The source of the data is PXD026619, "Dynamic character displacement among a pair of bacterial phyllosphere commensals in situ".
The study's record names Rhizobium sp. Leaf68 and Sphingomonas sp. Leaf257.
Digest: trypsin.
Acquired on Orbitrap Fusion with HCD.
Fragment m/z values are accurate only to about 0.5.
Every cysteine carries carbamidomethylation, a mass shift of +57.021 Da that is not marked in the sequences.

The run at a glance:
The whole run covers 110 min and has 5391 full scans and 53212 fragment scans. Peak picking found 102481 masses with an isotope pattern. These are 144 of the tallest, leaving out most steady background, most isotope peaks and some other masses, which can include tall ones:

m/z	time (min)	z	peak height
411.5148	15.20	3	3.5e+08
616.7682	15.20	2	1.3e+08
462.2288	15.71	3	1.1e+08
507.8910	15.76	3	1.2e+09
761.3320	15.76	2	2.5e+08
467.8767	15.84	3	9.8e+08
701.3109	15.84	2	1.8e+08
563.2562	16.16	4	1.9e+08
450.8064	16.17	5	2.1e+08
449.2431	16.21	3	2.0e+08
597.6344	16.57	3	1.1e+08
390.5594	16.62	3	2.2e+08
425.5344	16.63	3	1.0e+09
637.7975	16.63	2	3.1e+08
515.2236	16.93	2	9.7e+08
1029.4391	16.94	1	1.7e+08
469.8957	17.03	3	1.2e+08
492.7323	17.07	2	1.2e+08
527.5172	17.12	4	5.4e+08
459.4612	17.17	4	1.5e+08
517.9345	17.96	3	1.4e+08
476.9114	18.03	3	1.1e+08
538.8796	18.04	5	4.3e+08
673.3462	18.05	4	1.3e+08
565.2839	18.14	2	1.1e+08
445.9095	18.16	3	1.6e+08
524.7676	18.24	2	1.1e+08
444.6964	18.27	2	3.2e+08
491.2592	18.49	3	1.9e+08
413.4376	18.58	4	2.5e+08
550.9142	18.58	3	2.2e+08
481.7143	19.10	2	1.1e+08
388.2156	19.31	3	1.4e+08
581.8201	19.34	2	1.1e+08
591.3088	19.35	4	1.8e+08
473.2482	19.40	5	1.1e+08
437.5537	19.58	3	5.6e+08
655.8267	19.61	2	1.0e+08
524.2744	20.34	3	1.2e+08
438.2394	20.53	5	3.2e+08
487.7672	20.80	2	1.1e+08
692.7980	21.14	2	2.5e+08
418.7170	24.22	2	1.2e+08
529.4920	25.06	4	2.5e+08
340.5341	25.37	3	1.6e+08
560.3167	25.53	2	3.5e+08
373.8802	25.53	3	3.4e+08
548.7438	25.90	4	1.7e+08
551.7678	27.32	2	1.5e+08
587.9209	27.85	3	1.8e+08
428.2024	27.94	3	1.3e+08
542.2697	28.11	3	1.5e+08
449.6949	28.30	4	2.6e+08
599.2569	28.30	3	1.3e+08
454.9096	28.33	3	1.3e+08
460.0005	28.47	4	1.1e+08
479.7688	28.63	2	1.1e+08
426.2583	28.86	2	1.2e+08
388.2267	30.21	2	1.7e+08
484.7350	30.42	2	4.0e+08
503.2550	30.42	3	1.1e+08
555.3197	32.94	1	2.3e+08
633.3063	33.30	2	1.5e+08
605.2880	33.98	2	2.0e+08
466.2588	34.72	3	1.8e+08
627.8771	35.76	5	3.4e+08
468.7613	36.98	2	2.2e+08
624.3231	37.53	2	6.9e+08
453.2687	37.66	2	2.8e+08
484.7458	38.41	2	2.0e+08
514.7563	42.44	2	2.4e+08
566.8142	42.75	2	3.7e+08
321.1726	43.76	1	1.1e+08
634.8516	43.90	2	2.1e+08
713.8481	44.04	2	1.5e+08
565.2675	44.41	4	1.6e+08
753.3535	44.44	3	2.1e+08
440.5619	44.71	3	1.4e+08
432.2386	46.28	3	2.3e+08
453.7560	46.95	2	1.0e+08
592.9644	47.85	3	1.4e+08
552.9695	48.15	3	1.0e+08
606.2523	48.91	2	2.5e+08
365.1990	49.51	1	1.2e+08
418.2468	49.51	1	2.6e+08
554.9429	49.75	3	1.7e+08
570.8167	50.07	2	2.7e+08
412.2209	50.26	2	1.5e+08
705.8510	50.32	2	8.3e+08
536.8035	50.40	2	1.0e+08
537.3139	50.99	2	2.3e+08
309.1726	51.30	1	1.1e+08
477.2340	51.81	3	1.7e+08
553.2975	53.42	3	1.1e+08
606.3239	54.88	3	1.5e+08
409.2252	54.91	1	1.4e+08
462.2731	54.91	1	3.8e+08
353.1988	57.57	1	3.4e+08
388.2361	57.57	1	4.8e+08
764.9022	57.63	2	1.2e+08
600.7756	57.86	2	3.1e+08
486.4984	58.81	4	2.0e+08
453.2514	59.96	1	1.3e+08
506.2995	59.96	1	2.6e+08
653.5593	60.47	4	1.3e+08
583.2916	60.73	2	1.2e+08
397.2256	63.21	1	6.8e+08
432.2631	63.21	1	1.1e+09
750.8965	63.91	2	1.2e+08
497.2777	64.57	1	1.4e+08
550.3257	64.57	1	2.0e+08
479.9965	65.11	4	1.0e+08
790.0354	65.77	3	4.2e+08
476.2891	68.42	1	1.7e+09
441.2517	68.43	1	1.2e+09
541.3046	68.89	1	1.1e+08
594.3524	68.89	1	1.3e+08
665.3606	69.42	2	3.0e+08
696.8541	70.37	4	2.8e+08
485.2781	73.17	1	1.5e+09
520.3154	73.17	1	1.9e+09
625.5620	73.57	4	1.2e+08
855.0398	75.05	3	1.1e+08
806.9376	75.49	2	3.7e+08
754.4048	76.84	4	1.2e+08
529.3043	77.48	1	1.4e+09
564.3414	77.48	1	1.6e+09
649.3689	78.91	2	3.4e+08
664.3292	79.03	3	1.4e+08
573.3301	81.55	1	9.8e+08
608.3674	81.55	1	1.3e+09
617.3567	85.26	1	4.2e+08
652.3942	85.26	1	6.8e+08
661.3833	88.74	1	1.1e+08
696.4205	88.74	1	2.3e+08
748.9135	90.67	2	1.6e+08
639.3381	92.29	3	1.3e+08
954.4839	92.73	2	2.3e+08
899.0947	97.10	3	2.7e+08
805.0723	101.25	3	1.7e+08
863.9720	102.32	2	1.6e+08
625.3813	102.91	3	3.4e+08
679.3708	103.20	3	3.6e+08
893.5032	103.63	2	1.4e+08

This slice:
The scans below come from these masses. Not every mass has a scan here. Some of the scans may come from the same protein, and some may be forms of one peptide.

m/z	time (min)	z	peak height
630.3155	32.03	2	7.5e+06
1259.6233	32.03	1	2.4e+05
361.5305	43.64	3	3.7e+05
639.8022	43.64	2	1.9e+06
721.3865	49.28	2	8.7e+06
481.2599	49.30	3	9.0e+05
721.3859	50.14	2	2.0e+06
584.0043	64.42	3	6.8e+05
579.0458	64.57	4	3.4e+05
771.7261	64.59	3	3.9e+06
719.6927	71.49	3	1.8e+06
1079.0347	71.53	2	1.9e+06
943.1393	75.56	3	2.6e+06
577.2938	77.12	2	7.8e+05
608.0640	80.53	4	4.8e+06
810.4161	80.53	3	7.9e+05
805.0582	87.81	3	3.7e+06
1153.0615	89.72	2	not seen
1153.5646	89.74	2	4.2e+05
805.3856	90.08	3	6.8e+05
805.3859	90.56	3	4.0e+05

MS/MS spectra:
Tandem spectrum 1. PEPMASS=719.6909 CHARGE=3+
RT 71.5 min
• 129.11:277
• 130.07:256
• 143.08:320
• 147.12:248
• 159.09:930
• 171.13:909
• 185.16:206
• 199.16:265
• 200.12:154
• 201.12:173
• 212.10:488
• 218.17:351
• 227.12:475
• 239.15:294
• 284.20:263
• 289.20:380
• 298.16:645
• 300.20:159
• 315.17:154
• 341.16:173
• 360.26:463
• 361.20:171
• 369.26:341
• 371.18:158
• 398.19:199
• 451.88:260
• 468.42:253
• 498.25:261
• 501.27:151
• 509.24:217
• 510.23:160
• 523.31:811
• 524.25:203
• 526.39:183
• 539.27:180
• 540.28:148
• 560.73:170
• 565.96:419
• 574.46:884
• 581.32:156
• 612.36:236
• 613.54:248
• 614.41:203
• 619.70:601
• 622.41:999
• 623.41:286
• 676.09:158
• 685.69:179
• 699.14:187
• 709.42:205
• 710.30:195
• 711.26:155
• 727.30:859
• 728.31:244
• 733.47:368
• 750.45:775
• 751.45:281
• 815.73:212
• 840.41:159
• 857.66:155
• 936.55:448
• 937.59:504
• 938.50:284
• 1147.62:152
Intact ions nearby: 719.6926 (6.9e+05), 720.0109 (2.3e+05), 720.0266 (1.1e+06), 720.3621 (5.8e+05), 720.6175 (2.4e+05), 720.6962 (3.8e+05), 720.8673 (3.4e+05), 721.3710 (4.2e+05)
Best candidate: VAIPEAAENDPNWQVYAAAK, probability 99%
Source protein: Agmatine deiminase family protein (N4G62_13685, A0ABU5LTP6, Sphingomonas sanguinis)
Peak annotations: y1-H2O 129.11 | a2 143.08 | y1 147.12 | imm(W) 159.09 | b2 171.13 | y2-NH3 201.12 | y2 218.17 | b3 284.20 | y3 289.20 | y4 360.26 | y5 523.31 | y5 13C 524.25 | y10 2+ 574.46 | b6 581.32 | y6 622.41 | y6 13C 623.41 | y7 750.45 | y7 13C 751.45 | y8 936.55 | y17 2+ 937.59 | y10 1147.62

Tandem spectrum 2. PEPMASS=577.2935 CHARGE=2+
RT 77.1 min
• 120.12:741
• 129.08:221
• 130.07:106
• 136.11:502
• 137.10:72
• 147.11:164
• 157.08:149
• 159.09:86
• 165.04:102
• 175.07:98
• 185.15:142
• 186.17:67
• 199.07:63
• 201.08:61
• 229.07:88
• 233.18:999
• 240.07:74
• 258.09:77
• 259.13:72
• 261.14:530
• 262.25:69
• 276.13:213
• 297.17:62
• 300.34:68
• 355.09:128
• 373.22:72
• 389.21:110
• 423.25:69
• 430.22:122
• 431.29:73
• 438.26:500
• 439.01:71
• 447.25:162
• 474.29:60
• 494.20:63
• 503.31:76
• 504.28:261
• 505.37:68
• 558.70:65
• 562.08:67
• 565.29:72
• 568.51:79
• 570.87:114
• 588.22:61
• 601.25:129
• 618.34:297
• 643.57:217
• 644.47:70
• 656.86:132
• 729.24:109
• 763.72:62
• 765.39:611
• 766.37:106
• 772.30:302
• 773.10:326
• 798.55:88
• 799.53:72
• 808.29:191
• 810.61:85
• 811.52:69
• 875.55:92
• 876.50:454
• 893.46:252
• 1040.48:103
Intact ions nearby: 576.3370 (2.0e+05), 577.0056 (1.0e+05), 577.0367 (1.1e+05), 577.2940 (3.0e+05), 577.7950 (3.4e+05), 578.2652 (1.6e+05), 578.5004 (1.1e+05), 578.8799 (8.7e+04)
Best candidate: LFQFNGWGGK, probability 99%
Source protein: Agmatine deiminase family protein (N4G62_13685, A0ABU5LTP6, Sphingomonas sanguinis)
Peak annotations: imm(F) 120.12 | y1-H2O 129.08 | y1 147.11 | imm(W) 159.09 | a2 233.18 | y3 or b2 261.14 | b3 389.21 | y4-NH3 430.22 | y4 447.25 | y5 504.28 | y5 13C 505.37 | precursor-H2O 2+ 568.51 | y6-NH3 601.25 | y6 618.34 | y7 765.39 | y7 13C 766.37 | y8 or b7 893.46 | y9 1040.48

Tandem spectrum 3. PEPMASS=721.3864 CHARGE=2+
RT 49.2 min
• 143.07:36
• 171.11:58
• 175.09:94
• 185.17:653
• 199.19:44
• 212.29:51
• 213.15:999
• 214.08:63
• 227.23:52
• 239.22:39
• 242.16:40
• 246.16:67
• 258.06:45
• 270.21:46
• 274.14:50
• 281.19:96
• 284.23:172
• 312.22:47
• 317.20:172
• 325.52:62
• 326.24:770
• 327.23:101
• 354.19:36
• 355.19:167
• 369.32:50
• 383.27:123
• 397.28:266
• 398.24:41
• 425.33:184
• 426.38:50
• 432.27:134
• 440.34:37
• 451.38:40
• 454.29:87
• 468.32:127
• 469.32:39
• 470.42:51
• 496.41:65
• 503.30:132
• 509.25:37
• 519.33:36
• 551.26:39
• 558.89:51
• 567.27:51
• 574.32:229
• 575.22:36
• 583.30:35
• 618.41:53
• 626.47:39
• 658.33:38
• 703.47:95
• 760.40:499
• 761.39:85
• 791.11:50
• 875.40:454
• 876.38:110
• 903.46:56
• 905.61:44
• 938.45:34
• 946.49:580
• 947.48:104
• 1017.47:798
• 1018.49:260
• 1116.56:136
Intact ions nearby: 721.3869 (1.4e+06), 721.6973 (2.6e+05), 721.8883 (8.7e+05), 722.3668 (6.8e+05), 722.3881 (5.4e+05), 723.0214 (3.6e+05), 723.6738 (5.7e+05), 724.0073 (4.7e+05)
Best candidate: VILVAADGEAADAAR, probability 99%
Source protein: Agmatine deiminase family protein (N4G62_13685, A0ABU5LTP6, Sphingomonas sanguinis)
Peak annotations: y1 175.09 | a2 185.17 | b2 213.15 | y2 246.16 | y3 317.20 | b3 326.24 | a4 397.28 | b4 425.33 | b4 13C 426.38 | y4 432.27 | a5 468.32 | b5 496.41 | y5 503.30 | y11 2+ 509.25 | y12 2+ 558.89 | b6 567.27 | y6 574.32 | y6 13C 575.22 | y7 703.47 | y8 760.40 | y8 13C 761.39 | y9 875.40 | y9 13C 876.38 | y10 946.49 | y10 13C 947.48 | y11 1017.47 | y11 13C 1018.49 | y12 1116.56

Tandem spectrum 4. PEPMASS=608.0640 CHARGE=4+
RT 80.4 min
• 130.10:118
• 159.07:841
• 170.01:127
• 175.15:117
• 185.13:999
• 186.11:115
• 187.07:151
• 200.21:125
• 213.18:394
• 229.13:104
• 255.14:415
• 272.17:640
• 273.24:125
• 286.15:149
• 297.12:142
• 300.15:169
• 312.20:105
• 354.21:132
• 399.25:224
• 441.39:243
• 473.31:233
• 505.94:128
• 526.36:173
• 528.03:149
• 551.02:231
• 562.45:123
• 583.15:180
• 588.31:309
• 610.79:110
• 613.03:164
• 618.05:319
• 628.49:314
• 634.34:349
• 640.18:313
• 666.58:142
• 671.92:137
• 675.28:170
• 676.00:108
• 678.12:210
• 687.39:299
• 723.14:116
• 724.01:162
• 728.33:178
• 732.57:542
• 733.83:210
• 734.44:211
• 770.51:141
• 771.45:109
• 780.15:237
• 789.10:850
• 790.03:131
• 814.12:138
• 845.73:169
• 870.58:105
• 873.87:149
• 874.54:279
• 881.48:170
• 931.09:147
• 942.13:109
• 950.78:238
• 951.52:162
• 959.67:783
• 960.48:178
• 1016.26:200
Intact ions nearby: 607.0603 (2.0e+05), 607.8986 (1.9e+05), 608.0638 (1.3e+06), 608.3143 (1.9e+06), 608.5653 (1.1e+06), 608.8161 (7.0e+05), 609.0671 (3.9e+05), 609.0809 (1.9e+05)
Best candidate: IVWLGNGLLNDHTDGHVDNLAR, probability 99%
Source protein: Agmatine deiminase family protein (N4G62_13685, A0ABU5LTP6, Sphingomonas sanguinis)
Peak annotations: imm(W) 159.07 | y1 175.15 | a2 185.13 | b2 213.18 | y2-NH3 229.13 | b3 399.25 | y8 2+ 441.39 | y4 473.31 | y5 588.31 | y11 2+ 618.05 | y18 3+ 640.18 | y12 2+ 675.28 | y6 687.39 | y13 2+ 732.57 | y14 2+ 789.10 | y15 2+ 845.73 | y16 2+ 873.87 | y8 881.48 | y17 2+ 931.09 | y18 2+ 959.67 | y19 2+ 1016.26

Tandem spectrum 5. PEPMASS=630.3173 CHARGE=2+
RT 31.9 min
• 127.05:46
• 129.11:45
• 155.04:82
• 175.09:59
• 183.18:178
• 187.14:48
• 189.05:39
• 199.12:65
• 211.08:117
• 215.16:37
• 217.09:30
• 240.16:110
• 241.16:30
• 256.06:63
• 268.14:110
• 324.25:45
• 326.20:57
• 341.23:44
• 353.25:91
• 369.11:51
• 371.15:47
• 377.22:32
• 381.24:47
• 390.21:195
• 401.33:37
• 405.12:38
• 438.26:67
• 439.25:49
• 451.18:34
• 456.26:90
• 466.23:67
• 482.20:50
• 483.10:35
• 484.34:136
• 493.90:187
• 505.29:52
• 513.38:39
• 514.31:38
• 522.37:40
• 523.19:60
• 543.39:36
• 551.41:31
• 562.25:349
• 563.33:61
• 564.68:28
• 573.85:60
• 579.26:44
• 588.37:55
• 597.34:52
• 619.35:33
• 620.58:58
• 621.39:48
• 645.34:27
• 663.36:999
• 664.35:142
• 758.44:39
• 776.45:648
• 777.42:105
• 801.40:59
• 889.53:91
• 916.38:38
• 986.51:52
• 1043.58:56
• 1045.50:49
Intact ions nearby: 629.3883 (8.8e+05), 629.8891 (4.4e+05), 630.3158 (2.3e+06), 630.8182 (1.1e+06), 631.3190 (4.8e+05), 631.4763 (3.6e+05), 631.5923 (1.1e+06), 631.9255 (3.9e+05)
Best candidate: DTGPIITGDGSAR, probability 99%
Source protein: Agmatine deiminase family protein (N4G62_13685, A0ABU5LTP6, Sphingomonas sanguinis)
Peak annotations: y1 175.09 | a2 189.05 | b2-H2O 199.12 | b2 217.09 | b3-H2O 256.06 | b4-H2O 353.25 | b4 371.15 | y4 390.21 | a5 456.26 | b5-H2O 466.23 | b5 484.34 | y10 2+ 493.90 | y5 505.29 | y11 2+ 522.37 | y6 562.25 | y6 13C 563.33 | b6 597.34 | y7-H2O 645.34 | y7 663.36 | y7 13C 664.35 | y8-H2O 758.44 | y8 776.45 | y8 13C 777.42 | y9 889.53 | y11 1043.58

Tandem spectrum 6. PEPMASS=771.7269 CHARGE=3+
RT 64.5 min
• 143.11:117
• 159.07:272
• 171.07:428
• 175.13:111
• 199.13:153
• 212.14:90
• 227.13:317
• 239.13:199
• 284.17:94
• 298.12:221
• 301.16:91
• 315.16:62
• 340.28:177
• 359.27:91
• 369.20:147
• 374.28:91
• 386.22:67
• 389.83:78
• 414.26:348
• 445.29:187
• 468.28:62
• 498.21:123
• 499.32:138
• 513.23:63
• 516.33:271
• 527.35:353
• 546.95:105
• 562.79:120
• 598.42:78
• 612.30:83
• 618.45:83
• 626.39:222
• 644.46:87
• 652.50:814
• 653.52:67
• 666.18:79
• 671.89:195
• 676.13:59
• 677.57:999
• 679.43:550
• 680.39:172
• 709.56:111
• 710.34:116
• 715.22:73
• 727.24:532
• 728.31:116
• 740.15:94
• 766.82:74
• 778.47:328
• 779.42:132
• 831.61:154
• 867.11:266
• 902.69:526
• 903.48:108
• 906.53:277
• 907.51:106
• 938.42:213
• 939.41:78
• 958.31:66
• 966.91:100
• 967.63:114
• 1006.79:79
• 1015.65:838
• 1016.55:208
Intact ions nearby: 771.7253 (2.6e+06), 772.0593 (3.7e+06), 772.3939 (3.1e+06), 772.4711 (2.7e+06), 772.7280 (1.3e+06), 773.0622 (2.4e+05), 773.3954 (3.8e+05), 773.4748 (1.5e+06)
Relative to scan 1, this peptide measures about 156.11 Da heavier. Shared peaks include that scan's b2 and b3. Moved by the same mass: scan 1's y2 to 374.28 (y3 here), y3 to 445.29 (y4 here), y4 to 516.33 (y5 here), y5 to 679.43 (y6 here), y6 to 778.47 (y7 here).
Best candidate: VAIPEAAENDPNWQVYAAAKR, probability 99%
Source protein: Agmatine deiminase family protein (N4G62_13685, A0ABU5LTP6, Sphingomonas sanguinis)
Peak annotations: a2 143.11 | imm(W) 159.07 | b2 171.07 | y1 175.13 | b3 284.17 | y6 2+ 340.28 | y3 374.28 | y7 2+ 389.83 | y4 445.29 | y5-NH3 499.32 | y5 516.33 | y9 2+ 546.95 | y11 2+ 652.50 | y18 3+ 677.57 | y6 679.43 | y6 13C 680.39 | y12 2+ 710.34 | y19 3+ 715.22 | y13 2+ 766.82 | y7 778.47 | y7 13C 779.42 | y14 2+ 831.61 | y15 2+ 867.11 | y16 2+ 902.69 | y8 906.53 | y8 13C 907.51 | y17 2+ 966.91 | y18 2+ 1015.65

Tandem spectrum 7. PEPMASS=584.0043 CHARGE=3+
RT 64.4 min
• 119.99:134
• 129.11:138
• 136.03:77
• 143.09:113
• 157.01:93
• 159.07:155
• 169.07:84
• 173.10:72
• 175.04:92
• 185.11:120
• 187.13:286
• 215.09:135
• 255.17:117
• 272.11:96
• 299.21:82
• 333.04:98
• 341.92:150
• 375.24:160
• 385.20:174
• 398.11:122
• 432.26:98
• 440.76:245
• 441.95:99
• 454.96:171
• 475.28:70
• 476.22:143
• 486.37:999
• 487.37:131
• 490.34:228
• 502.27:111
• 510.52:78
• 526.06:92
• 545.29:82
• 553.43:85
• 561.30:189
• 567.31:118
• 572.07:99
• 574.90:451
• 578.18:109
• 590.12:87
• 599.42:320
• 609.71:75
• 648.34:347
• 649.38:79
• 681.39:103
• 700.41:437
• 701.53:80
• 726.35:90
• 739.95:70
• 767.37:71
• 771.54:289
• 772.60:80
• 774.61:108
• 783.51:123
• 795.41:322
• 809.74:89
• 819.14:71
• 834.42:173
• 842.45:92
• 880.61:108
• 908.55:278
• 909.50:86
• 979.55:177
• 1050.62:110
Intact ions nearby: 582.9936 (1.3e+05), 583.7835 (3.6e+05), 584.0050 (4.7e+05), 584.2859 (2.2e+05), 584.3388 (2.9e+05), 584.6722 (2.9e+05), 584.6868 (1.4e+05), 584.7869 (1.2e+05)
Best candidate: LANRPEGGLAATITLPR, probability 99%
Source protein: histidine kinase (NS319_09105, A0A147HXX4, Sphingomonas sanguinis)
Peak annotations: y1 175.04 | b2 185.11 | y2-NH3 255.17 | y2 272.11 | b3 299.21 | y3 385.20 | b8 2+ 398.11 | b9 2+ 454.96 | y4 486.37 | y4 13C 487.37 | b10 2+ 490.34 | b11 2+ 526.06 | b12-H2O 2+ 567.31 | precursor-H2O 3+ 578.18 | y5 599.42 | y13 2+ 648.34 | b6 681.39 | y6 700.41 | y6 13C 701.53 | y14 2+ 726.35 | b15 2+ 739.95 | y7 771.54 | y7 13C 772.60 | y15-H2O 2+ 774.61 | y15 2+ 783.51 | b8 795.41 | y16 2+ 819.14 | y8 842.45 | b9 908.55 | b9 13C 909.50 | b10 979.55 | b11 1050.62

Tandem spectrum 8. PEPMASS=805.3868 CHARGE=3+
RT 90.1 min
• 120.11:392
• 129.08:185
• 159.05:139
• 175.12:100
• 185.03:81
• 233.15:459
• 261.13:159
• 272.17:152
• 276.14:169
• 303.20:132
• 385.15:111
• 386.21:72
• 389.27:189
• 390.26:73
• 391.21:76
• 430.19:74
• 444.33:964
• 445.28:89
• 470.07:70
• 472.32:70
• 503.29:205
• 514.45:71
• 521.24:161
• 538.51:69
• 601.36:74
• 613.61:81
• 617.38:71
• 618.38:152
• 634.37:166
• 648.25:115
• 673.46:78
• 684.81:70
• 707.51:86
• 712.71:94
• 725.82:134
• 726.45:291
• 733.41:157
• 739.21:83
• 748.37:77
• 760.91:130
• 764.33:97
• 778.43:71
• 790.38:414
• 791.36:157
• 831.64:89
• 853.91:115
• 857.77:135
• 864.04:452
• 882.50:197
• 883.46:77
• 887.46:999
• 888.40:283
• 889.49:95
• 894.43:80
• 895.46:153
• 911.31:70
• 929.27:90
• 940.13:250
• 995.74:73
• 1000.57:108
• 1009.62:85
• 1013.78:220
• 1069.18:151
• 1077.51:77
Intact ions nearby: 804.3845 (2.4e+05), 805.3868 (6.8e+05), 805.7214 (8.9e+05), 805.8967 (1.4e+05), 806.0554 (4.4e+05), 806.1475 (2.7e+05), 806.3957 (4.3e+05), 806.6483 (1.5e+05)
Best candidate: LFEFNGWGGKYDLPGDDTVGAR, probability 99%
Source protein: Agmatine deiminase family protein (N4G62_13685, A0ABU5LTP6, Sphingomonas sanguinis) (or a close relative)
Peak annotations: imm(F) 120.11 | imm(W) 159.05 | y1 175.12 | a2 233.15 | b2 261.13 | y3 303.20 | b3 390.26 | y9 2+ 444.33 | y5 503.29 | y6-NH3 601.36 | y6 618.38 | b5-NH3 634.37 | y7 733.41 | y15 2+ 760.91 | b13 2+ 764.33 | y8 790.38 | y8 13C 791.36 | y16 2+ 853.91 | y17 2+ 882.50 | y9 887.46 | y9 13C 888.40 | b7 894.43 | y10 1000.57 | y20 2+ 1077.51

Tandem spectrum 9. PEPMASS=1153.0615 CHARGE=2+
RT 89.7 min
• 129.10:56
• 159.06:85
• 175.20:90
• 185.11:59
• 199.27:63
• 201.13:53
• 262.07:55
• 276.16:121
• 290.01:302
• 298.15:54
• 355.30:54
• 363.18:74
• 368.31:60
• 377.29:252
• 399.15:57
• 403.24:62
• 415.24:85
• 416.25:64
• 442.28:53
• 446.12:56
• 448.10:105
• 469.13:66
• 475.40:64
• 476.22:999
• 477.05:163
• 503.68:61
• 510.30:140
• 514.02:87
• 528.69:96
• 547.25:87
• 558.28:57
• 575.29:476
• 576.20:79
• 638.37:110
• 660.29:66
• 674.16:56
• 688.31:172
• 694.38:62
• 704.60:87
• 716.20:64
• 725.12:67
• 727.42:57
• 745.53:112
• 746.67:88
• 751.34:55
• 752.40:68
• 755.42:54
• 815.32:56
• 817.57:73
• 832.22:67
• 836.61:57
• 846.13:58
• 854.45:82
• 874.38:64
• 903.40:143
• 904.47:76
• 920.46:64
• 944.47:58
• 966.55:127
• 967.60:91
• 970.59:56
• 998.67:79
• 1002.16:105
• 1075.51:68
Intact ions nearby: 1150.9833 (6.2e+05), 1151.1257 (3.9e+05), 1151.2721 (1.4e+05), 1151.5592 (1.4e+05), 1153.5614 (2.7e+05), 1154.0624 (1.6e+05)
Best candidate: CEWVLEGGAIDGDGTGLVVTTR, probability 99%
Source protein: Agmatine deiminase family protein (N4G62_13685, A0ABU5LTP6, Sphingomonas sanguinis)
Peak annotations: imm(W) 159.06 | y1 175.20 | a2 262.07 | y2 276.16 | b2 290.01 | y3 377.29 | a3 448.10 | y4 or b3 476.22 | a4 547.25 | y5 or b4 575.29 | a5 660.29 | b5 or y6 688.31 | y7-H2O 727.42 | y7 745.53 | b7 874.38 | y9 or a8 903.40 | b9 1002.16 | y11 1075.51

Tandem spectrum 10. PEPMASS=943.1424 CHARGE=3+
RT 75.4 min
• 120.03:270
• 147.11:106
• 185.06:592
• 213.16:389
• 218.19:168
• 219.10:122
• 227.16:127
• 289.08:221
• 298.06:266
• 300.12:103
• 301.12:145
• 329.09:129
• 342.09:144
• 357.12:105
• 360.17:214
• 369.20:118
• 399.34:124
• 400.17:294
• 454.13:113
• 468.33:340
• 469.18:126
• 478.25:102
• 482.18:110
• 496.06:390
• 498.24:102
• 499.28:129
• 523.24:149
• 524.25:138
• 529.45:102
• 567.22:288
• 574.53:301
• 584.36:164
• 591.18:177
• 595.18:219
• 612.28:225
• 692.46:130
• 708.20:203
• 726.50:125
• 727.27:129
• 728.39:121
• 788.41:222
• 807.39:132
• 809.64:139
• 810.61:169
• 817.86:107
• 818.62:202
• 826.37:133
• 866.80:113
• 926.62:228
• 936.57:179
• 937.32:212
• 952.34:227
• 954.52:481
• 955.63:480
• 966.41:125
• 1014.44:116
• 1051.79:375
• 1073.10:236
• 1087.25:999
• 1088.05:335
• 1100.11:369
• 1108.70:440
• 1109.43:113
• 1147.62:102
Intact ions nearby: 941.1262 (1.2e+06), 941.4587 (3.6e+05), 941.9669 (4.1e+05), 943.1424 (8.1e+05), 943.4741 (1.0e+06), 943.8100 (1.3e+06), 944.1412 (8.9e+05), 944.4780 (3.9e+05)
Compared with scan 1, the neutral mass is about 670.35 Da heavier. Shared peaks include that scan's y1, y2, y3, y4, y5, y10 and y10 2+. Moved by the same mass: that scan's b3 to 954.52 (b9 here).
Best candidate: FVGPNRVAIPEAAENDPNWQVYAAAK, probability 90%
Source protein: Agmatine deiminase family protein (N4G62_13685, A0ABU5LTP6, Sphingomonas sanguinis)
Peak annotations: imm(F) 120.03 | y1 147.11 | y2 218.19 | y3 289.08 | y4-H2O 342.09 | y4 360.17 | b5-NH3 498.24 | y5 523.24 | y10 2+ 574.53 | b14 2+ 726.50 | y8 or b9-H2O 936.57 | b9 954.52 | b10 1051.79 | y10 1147.62

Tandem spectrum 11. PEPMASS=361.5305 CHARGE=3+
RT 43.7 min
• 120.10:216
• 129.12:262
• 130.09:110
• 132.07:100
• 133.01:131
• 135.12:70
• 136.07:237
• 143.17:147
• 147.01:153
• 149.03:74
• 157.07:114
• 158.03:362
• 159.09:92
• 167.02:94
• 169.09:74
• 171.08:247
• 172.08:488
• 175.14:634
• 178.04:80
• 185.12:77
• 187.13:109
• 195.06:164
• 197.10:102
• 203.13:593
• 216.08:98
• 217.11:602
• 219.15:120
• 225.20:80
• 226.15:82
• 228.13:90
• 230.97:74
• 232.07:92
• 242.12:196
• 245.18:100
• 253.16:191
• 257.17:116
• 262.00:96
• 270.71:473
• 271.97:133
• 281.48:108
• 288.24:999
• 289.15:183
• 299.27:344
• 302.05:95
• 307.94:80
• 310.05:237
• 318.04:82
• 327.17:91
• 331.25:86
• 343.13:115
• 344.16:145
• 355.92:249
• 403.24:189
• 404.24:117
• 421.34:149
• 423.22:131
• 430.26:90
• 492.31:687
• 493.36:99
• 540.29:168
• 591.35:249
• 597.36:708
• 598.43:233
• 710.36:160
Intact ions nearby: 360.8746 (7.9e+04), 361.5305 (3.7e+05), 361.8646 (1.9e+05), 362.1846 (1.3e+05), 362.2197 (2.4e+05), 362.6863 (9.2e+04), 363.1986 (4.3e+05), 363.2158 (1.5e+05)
Best candidate: MLGAIGHDLR, probability 99%
Source protein: histidine kinase (NS319_09105, A0A147HXX4, Sphingomonas sanguinis)
Peak annotations: y1 175.14 | a2 217.11 | b2 245.18 | y4 2+ 270.71 | y2 288.24 | y5 2+ 299.27 | y3 403.24 | y4 540.29 | y5 597.36 | y5 13C 598.43 | y6 710.36

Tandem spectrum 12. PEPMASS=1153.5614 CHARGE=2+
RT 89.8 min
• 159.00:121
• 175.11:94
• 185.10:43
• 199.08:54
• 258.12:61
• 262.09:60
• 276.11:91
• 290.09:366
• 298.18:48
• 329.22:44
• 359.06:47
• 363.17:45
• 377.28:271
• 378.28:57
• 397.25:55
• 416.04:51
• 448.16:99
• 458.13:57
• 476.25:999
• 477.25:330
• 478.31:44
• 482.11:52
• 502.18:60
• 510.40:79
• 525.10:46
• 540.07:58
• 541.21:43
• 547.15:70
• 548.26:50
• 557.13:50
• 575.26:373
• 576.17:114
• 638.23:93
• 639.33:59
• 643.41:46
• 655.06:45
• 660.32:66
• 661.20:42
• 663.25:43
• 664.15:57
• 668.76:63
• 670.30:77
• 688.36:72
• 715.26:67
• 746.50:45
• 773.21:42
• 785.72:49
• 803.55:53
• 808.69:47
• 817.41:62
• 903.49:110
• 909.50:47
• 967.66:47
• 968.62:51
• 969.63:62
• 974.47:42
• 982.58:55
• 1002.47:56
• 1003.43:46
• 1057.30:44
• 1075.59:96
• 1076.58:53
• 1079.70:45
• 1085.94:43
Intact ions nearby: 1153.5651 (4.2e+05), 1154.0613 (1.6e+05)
Best candidate: CEWVLEGGAIDGDGTGLVVTTR at M+1, probability 98%
Source protein: Agmatine deiminase family protein (N4G62_13685, A0ABU5LTP6, Sphingomonas sanguinis)
Peak annotations: imm(W) 159.00 | y1 175.11 | y2-H2O 258.12 | a2 262.09 | y2 276.11 | b2 290.09 | y3 377.28 | y3 13C 378.28 | a3 448.16 | b3-H2O 458.13 | y4 476.25 | y4 13C 477.25 | a4 547.15 | b4-H2O 557.13 | b4 or y5 575.26 | a5 660.32 | b5-H2O 670.30 | b6 817.41 | y9 903.49 | a9 974.47 | b9 1002.47 | b9 13C 1003.43 | y11 1075.59 | y11 13C 1076.58

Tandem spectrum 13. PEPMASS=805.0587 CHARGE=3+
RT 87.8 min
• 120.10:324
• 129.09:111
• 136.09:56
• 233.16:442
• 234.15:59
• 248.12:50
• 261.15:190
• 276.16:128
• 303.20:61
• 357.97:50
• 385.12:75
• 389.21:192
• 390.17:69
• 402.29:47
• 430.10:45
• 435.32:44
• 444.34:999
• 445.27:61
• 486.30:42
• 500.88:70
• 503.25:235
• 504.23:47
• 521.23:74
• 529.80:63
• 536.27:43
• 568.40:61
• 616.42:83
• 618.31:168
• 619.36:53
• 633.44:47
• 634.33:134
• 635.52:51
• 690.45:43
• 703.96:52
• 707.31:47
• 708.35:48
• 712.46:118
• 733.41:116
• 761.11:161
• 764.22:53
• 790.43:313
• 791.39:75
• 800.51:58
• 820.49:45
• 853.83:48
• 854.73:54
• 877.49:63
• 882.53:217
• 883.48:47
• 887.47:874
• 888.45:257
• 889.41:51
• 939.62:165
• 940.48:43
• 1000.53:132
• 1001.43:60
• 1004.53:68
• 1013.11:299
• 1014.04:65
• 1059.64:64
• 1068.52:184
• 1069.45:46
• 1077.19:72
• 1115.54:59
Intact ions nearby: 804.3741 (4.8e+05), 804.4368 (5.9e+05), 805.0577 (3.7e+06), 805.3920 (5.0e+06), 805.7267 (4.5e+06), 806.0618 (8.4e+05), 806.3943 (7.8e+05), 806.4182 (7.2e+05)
Best candidate: LFQFNGWGGKYDLPGDDTVGAR, probability 99%
Source protein: Agmatine deiminase family protein (N4G62_13685, A0ABU5LTP6, Sphingomonas sanguinis)
Peak annotations: imm(F) 120.10 | imm(Y) 136.09 | a2 233.16 | b2 261.15 | y3 303.20 | b3 389.21 | b3 13C 390.17 | y4 402.29 | y9 2+ 444.34 | y5-NH3 486.30 | y5 503.25 | y5 13C 504.23 | b4 536.27 | b10 2+ 568.40 | y6 618.31 | y6 13C 619.36 | y13 2+ 703.96 | y7 733.41 | y15 2+ 761.11 | y8 790.43 | y8 13C 791.39 | y16 2+ 853.83 | y17 2+ 882.53 | y9 887.47 | y9 13C 888.45 | y18 2+ 939.62 | y10 1000.53 | y10 13C 1001.43 | y19 2+ 1013.11 | y20 2+ 1077.19 | y11 1115.54

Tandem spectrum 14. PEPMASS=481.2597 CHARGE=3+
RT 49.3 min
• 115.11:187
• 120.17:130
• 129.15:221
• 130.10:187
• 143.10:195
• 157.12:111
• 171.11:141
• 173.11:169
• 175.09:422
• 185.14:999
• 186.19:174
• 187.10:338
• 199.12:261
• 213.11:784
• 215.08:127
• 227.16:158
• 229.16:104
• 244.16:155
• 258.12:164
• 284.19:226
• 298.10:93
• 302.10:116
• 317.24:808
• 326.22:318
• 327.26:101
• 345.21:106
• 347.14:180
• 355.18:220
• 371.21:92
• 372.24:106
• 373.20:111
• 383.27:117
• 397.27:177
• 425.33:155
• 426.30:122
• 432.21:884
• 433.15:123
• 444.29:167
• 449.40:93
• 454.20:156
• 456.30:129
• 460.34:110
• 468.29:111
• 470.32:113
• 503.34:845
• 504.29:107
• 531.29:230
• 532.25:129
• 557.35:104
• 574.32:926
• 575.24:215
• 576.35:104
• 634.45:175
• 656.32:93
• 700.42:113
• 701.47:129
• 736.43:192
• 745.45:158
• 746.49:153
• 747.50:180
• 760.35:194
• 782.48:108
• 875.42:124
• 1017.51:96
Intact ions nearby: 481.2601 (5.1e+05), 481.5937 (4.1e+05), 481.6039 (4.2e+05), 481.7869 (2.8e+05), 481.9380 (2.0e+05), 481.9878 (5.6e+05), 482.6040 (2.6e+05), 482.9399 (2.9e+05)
Same neutral mass as scan 3, in a different charge state and at about the same time. Shared peaks include that scan's y1, y3, y4, y5, y6, y8, y9 and y11.
Best candidate: VILVAADGEAADAAR, probability 99%
Source protein: Agmatine deiminase family protein (N4G62_13685, A0ABU5LTP6, Sphingomonas sanguinis)
Peak annotations: y1-H2O 157.12 | y1 175.09 | a2 185.14 | b2 213.11 | y2-NH3 229.16 | y3 317.24 | b3 326.22 | a4 397.27 | b4 425.33 | y4 432.21 | y4 13C 433.15 | b10 2+ 470.32 | y5 503.34 | y5 13C 504.29 | y6 574.32 | y6 13C 575.24 | b14 2+ 634.45 | y8 760.35 | y9 875.42 | y11 1017.51

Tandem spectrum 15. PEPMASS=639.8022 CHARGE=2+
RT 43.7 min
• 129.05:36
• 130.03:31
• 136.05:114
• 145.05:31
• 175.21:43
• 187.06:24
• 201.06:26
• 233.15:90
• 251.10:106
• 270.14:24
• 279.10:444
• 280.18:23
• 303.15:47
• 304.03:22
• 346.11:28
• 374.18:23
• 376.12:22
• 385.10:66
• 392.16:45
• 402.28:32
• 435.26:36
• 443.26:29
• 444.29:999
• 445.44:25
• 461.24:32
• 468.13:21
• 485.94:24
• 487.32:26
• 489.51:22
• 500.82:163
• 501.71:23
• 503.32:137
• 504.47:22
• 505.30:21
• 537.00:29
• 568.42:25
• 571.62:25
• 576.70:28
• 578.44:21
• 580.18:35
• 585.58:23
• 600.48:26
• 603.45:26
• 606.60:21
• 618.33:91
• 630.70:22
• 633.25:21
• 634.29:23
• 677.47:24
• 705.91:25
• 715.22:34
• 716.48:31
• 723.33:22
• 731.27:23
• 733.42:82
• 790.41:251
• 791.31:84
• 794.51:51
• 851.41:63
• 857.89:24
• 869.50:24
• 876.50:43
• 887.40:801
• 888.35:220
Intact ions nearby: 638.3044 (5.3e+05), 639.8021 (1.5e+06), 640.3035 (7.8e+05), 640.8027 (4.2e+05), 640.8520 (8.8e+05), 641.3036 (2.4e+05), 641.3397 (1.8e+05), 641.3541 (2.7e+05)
Relative to scan 13, the neutral mass is about 1134.56 Da lighter. The peaks in common include that scan's y3, y4, y5, y6, y7, y8, y9 and y9 2+.
Best candidate: YDLPGDDTVGAR, probability 99%
Source protein: Agmatine deiminase family protein (N4G62_13685, A0ABU5LTP6, Sphingomonas sanguinis)
Peak annotations: y1 175.21 | a2 251.10 | b2 279.10 | y3 303.15 | b3-H2O 374.18 | b3 392.16 | y4 402.28 | y9 2+ 444.29 | a4 461.24 | y10 2+ 500.82 | y5 503.32 | y5 13C 504.47 | y6 618.33 | a6 633.25 | y7 733.42 | y8 790.41 | y8 13C 791.31 | y9-H2O 869.50 | y9 887.40 | y9 13C 888.35

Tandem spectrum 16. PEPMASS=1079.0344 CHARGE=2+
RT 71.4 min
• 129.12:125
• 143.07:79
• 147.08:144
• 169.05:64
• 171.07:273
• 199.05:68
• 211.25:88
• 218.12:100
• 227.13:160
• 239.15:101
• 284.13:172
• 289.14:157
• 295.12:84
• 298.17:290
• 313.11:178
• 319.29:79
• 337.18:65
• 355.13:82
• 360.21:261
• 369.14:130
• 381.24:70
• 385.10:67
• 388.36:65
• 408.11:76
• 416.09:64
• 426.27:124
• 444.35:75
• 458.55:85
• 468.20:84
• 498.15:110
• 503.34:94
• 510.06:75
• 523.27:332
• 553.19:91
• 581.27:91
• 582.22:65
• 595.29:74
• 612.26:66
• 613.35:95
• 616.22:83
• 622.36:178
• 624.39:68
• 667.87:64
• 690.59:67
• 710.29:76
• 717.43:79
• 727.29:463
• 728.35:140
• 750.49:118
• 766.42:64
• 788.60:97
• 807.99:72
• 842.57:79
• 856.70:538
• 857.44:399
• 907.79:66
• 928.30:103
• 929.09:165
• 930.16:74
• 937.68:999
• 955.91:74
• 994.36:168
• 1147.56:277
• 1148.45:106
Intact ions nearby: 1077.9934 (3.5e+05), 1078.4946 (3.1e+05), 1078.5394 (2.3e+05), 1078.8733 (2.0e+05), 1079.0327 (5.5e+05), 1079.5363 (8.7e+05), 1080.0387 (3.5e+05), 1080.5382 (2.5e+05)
The same neutral mass as scan 1, at another charge and at about the same time. The peaks in common include scan 1's y2, y3, y4, y5, y6, y7, y10 and y17 2+.
Best candidate: VAIPEAAENDPNWQVYAAAK, probability 99%
Source protein: Agmatine deiminase family protein (N4G62_13685, A0ABU5LTP6, Sphingomonas sanguinis)
Peak annotations: y1-H2O 129.12 | a2 143.07 | y1 147.08 | b2 171.07 | y2 218.12 | b3 284.13 | y3 289.14 | y4 360.21 | b4 381.24 | y5 523.27 | b6 581.27 | y6 622.36 | a7 624.39 | y7 750.49 | y17 2+ 937.68 | y10 1147.56 | y10 13C 1148.45

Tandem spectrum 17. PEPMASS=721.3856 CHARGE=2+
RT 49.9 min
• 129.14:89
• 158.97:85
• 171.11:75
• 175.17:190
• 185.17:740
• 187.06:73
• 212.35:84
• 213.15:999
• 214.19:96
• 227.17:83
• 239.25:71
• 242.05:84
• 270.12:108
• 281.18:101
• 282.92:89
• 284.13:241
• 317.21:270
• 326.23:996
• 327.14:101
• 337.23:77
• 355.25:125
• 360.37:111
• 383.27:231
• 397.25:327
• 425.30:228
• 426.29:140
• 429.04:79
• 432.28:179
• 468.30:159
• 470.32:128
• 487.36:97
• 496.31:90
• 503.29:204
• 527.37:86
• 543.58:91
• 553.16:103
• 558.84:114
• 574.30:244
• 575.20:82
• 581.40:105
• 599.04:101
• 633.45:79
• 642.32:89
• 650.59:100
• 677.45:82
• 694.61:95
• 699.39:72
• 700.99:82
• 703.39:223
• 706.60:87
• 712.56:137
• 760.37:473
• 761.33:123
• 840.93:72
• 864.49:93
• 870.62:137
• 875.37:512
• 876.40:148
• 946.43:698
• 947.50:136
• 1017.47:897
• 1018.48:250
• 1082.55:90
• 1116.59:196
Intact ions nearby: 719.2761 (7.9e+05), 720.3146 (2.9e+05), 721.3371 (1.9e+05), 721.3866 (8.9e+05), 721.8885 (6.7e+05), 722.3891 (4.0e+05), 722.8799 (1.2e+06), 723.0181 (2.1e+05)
Same neutral mass as scan 14, in a different charge state. The peaks in common include scan 14's y1, y3, y4, y5, y6, y8, y9 and y11.
Best candidate: VILVAADGEAADAAR, probability 99%
Source protein: Agmatine deiminase family protein (N4G62_13685, A0ABU5LTP6, Sphingomonas sanguinis)
Peak annotations: y1 175.17 | a2 185.17 | b2 213.15 | y3 317.21 | b3 326.23 | a4 397.25 | b4 425.30 | y4 432.28 | a5 468.30 | b5 496.31 | y5 503.29 | y12 2+ 558.84 | y6 574.30 | y6 13C 575.20 | y7 703.39 | precursor-H2O 2+ 712.56 | y8 760.37 | y8 13C 761.33 | y9 875.37 | y9 13C 876.40 | y10 946.43 | y10 13C 947.50 | y11 1017.47 | y11 13C 1018.48 | y12 1116.59

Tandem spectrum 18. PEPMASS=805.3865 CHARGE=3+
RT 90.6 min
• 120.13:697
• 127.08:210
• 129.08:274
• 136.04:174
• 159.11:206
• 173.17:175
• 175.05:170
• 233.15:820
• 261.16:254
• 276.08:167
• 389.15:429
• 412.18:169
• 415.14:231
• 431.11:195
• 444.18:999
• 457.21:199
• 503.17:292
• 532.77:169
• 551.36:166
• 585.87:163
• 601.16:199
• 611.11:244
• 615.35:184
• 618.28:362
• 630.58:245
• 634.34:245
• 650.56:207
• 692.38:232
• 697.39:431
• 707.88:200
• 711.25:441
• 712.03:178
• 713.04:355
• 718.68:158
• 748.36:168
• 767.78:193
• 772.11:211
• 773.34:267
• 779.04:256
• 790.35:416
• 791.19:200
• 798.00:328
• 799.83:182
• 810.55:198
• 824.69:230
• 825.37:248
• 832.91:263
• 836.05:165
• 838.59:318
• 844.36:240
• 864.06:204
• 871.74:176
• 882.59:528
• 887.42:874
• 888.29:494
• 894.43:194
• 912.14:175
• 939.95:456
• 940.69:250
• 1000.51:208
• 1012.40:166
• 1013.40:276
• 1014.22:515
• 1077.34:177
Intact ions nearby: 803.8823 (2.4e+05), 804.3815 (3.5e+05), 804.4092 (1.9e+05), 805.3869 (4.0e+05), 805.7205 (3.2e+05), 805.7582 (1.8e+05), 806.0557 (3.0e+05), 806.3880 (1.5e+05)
Same precursor as scan 8 and at about the same time. Recurring here: that scan's y5, y6, y8, y9, y9 2+, y10, y17 2+ and y20 2+.
Best candidate: LFEFNGWGGKYDLPGDDTVGAR, probability 98%
Source protein: Agmatine deiminase family protein (N4G62_13685, A0ABU5LTP6, Sphingomonas sanguinis) (or a close relative)
Peak annotations: imm(F) 120.13 | imm(Y) 136.04 | imm(W) 159.11 | y1 175.05 | a2 233.15 | b2 261.16 | y9 2+ 444.18 | y5 503.17 | y6 618.28 | b11 2+ 650.56 | b12 2+ 707.88 | y8-NH3 773.34 | y8 790.35 | y8 13C 791.19 | y17 2+ 882.59 | y9 887.42 | y9 13C 888.29 | b7 894.43 | y10 1000.51 | y20 2+ 1077.34

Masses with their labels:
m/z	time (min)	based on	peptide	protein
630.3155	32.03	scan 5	DTGPIITGDGSAR	Agmatine deiminase family protein (A0ABU5LTP6)
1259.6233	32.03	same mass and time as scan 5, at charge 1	DTGPIITGDGSAR	Agmatine deiminase family protein (A0ABU5LTP6)
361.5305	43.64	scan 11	MLGAIGHDLR	histidine kinase (A0A147HXX4)
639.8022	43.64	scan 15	YDLPGDDTVGAR	Agmatine deiminase family protein (A0ABU5LTP6)
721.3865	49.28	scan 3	VILVAADGEAADAAR	Agmatine deiminase family protein (A0ABU5LTP6)
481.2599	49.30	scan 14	VILVAADGEAADAAR	Agmatine deiminase family protein (A0ABU5LTP6)
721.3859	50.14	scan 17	VILVAADGEAADAAR	Agmatine deiminase family protein (A0ABU5LTP6)
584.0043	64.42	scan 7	LANRPEGGLAATITLPR	histidine kinase (A0A147HXX4)
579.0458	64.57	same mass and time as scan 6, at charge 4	VAIPEAAENDPNWQVYAAAKR	Agmatine deiminase family protein (A0ABU5LTP6)
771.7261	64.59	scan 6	VAIPEAAENDPNWQVYAAAKR	Agmatine deiminase family protein (A0ABU5LTP6)
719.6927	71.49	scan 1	VAIPEAAENDPNWQVYAAAK	Agmatine deiminase family protein (A0ABU5LTP6)
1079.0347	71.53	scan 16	VAIPEAAENDPNWQVYAAAK	Agmatine deiminase family protein (A0ABU5LTP6)
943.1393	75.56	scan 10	FVGPNRVAIPEAAENDPNWQVYAAAK	Agmatine deiminase family protein (A0ABU5LTP6)
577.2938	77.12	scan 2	LFQFNGWGGK	Agmatine deiminase family protein (A0ABU5LTP6)
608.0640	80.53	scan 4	IVWLGNGLLNDHTDGHVDNLAR	Agmatine deiminase family protein (A0ABU5LTP6)
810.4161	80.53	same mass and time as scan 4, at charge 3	IVWLGNGLLNDHTDGHVDNLAR	Agmatine deiminase family protein (A0ABU5LTP6)
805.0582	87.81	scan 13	LFQFNGWGGKYDLPGDDTVGAR	Agmatine deiminase family protein (A0ABU5LTP6)
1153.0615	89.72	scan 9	CEWVLEGGAIDGDGTGLVVTTR	Agmatine deiminase family protein (A0ABU5LTP6)
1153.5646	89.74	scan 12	CEWVLEGGAIDGDGTGLVVTTR at M+1	Agmatine deiminase family protein (A0ABU5LTP6)
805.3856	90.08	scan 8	LFEFNGWGGKYDLPGDDTVGAR	Agmatine deiminase family protein (A0ABU5LTP6) (or a close relative)
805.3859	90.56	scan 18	LFEFNGWGGKYDLPGDDTVGAR	Agmatine deiminase family protein (A0ABU5LTP6) (or a close relative)

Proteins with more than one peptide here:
- Scans 1, 2, 3, 4, 5, 6, 8, 9, 10, 12, 13, 14, 15, 16, 17 and 18: 11 peptides of Agmatine deiminase family protein (N4G62_13685, A0ABU5LTP6, Sphingomonas sanguinis). These scans cover residues 53-67, 88-122, 134-155 and 185-233 of its 324 residues. 1 of the peptides could also come from a close relative.
- Scans 7 and 11: 2 peptides of histidine kinase (NS319_09105, A0A147HXX4, Sphingomonas sanguinis). These scans cover residues 244-253 and 428-444 of its 445 residues.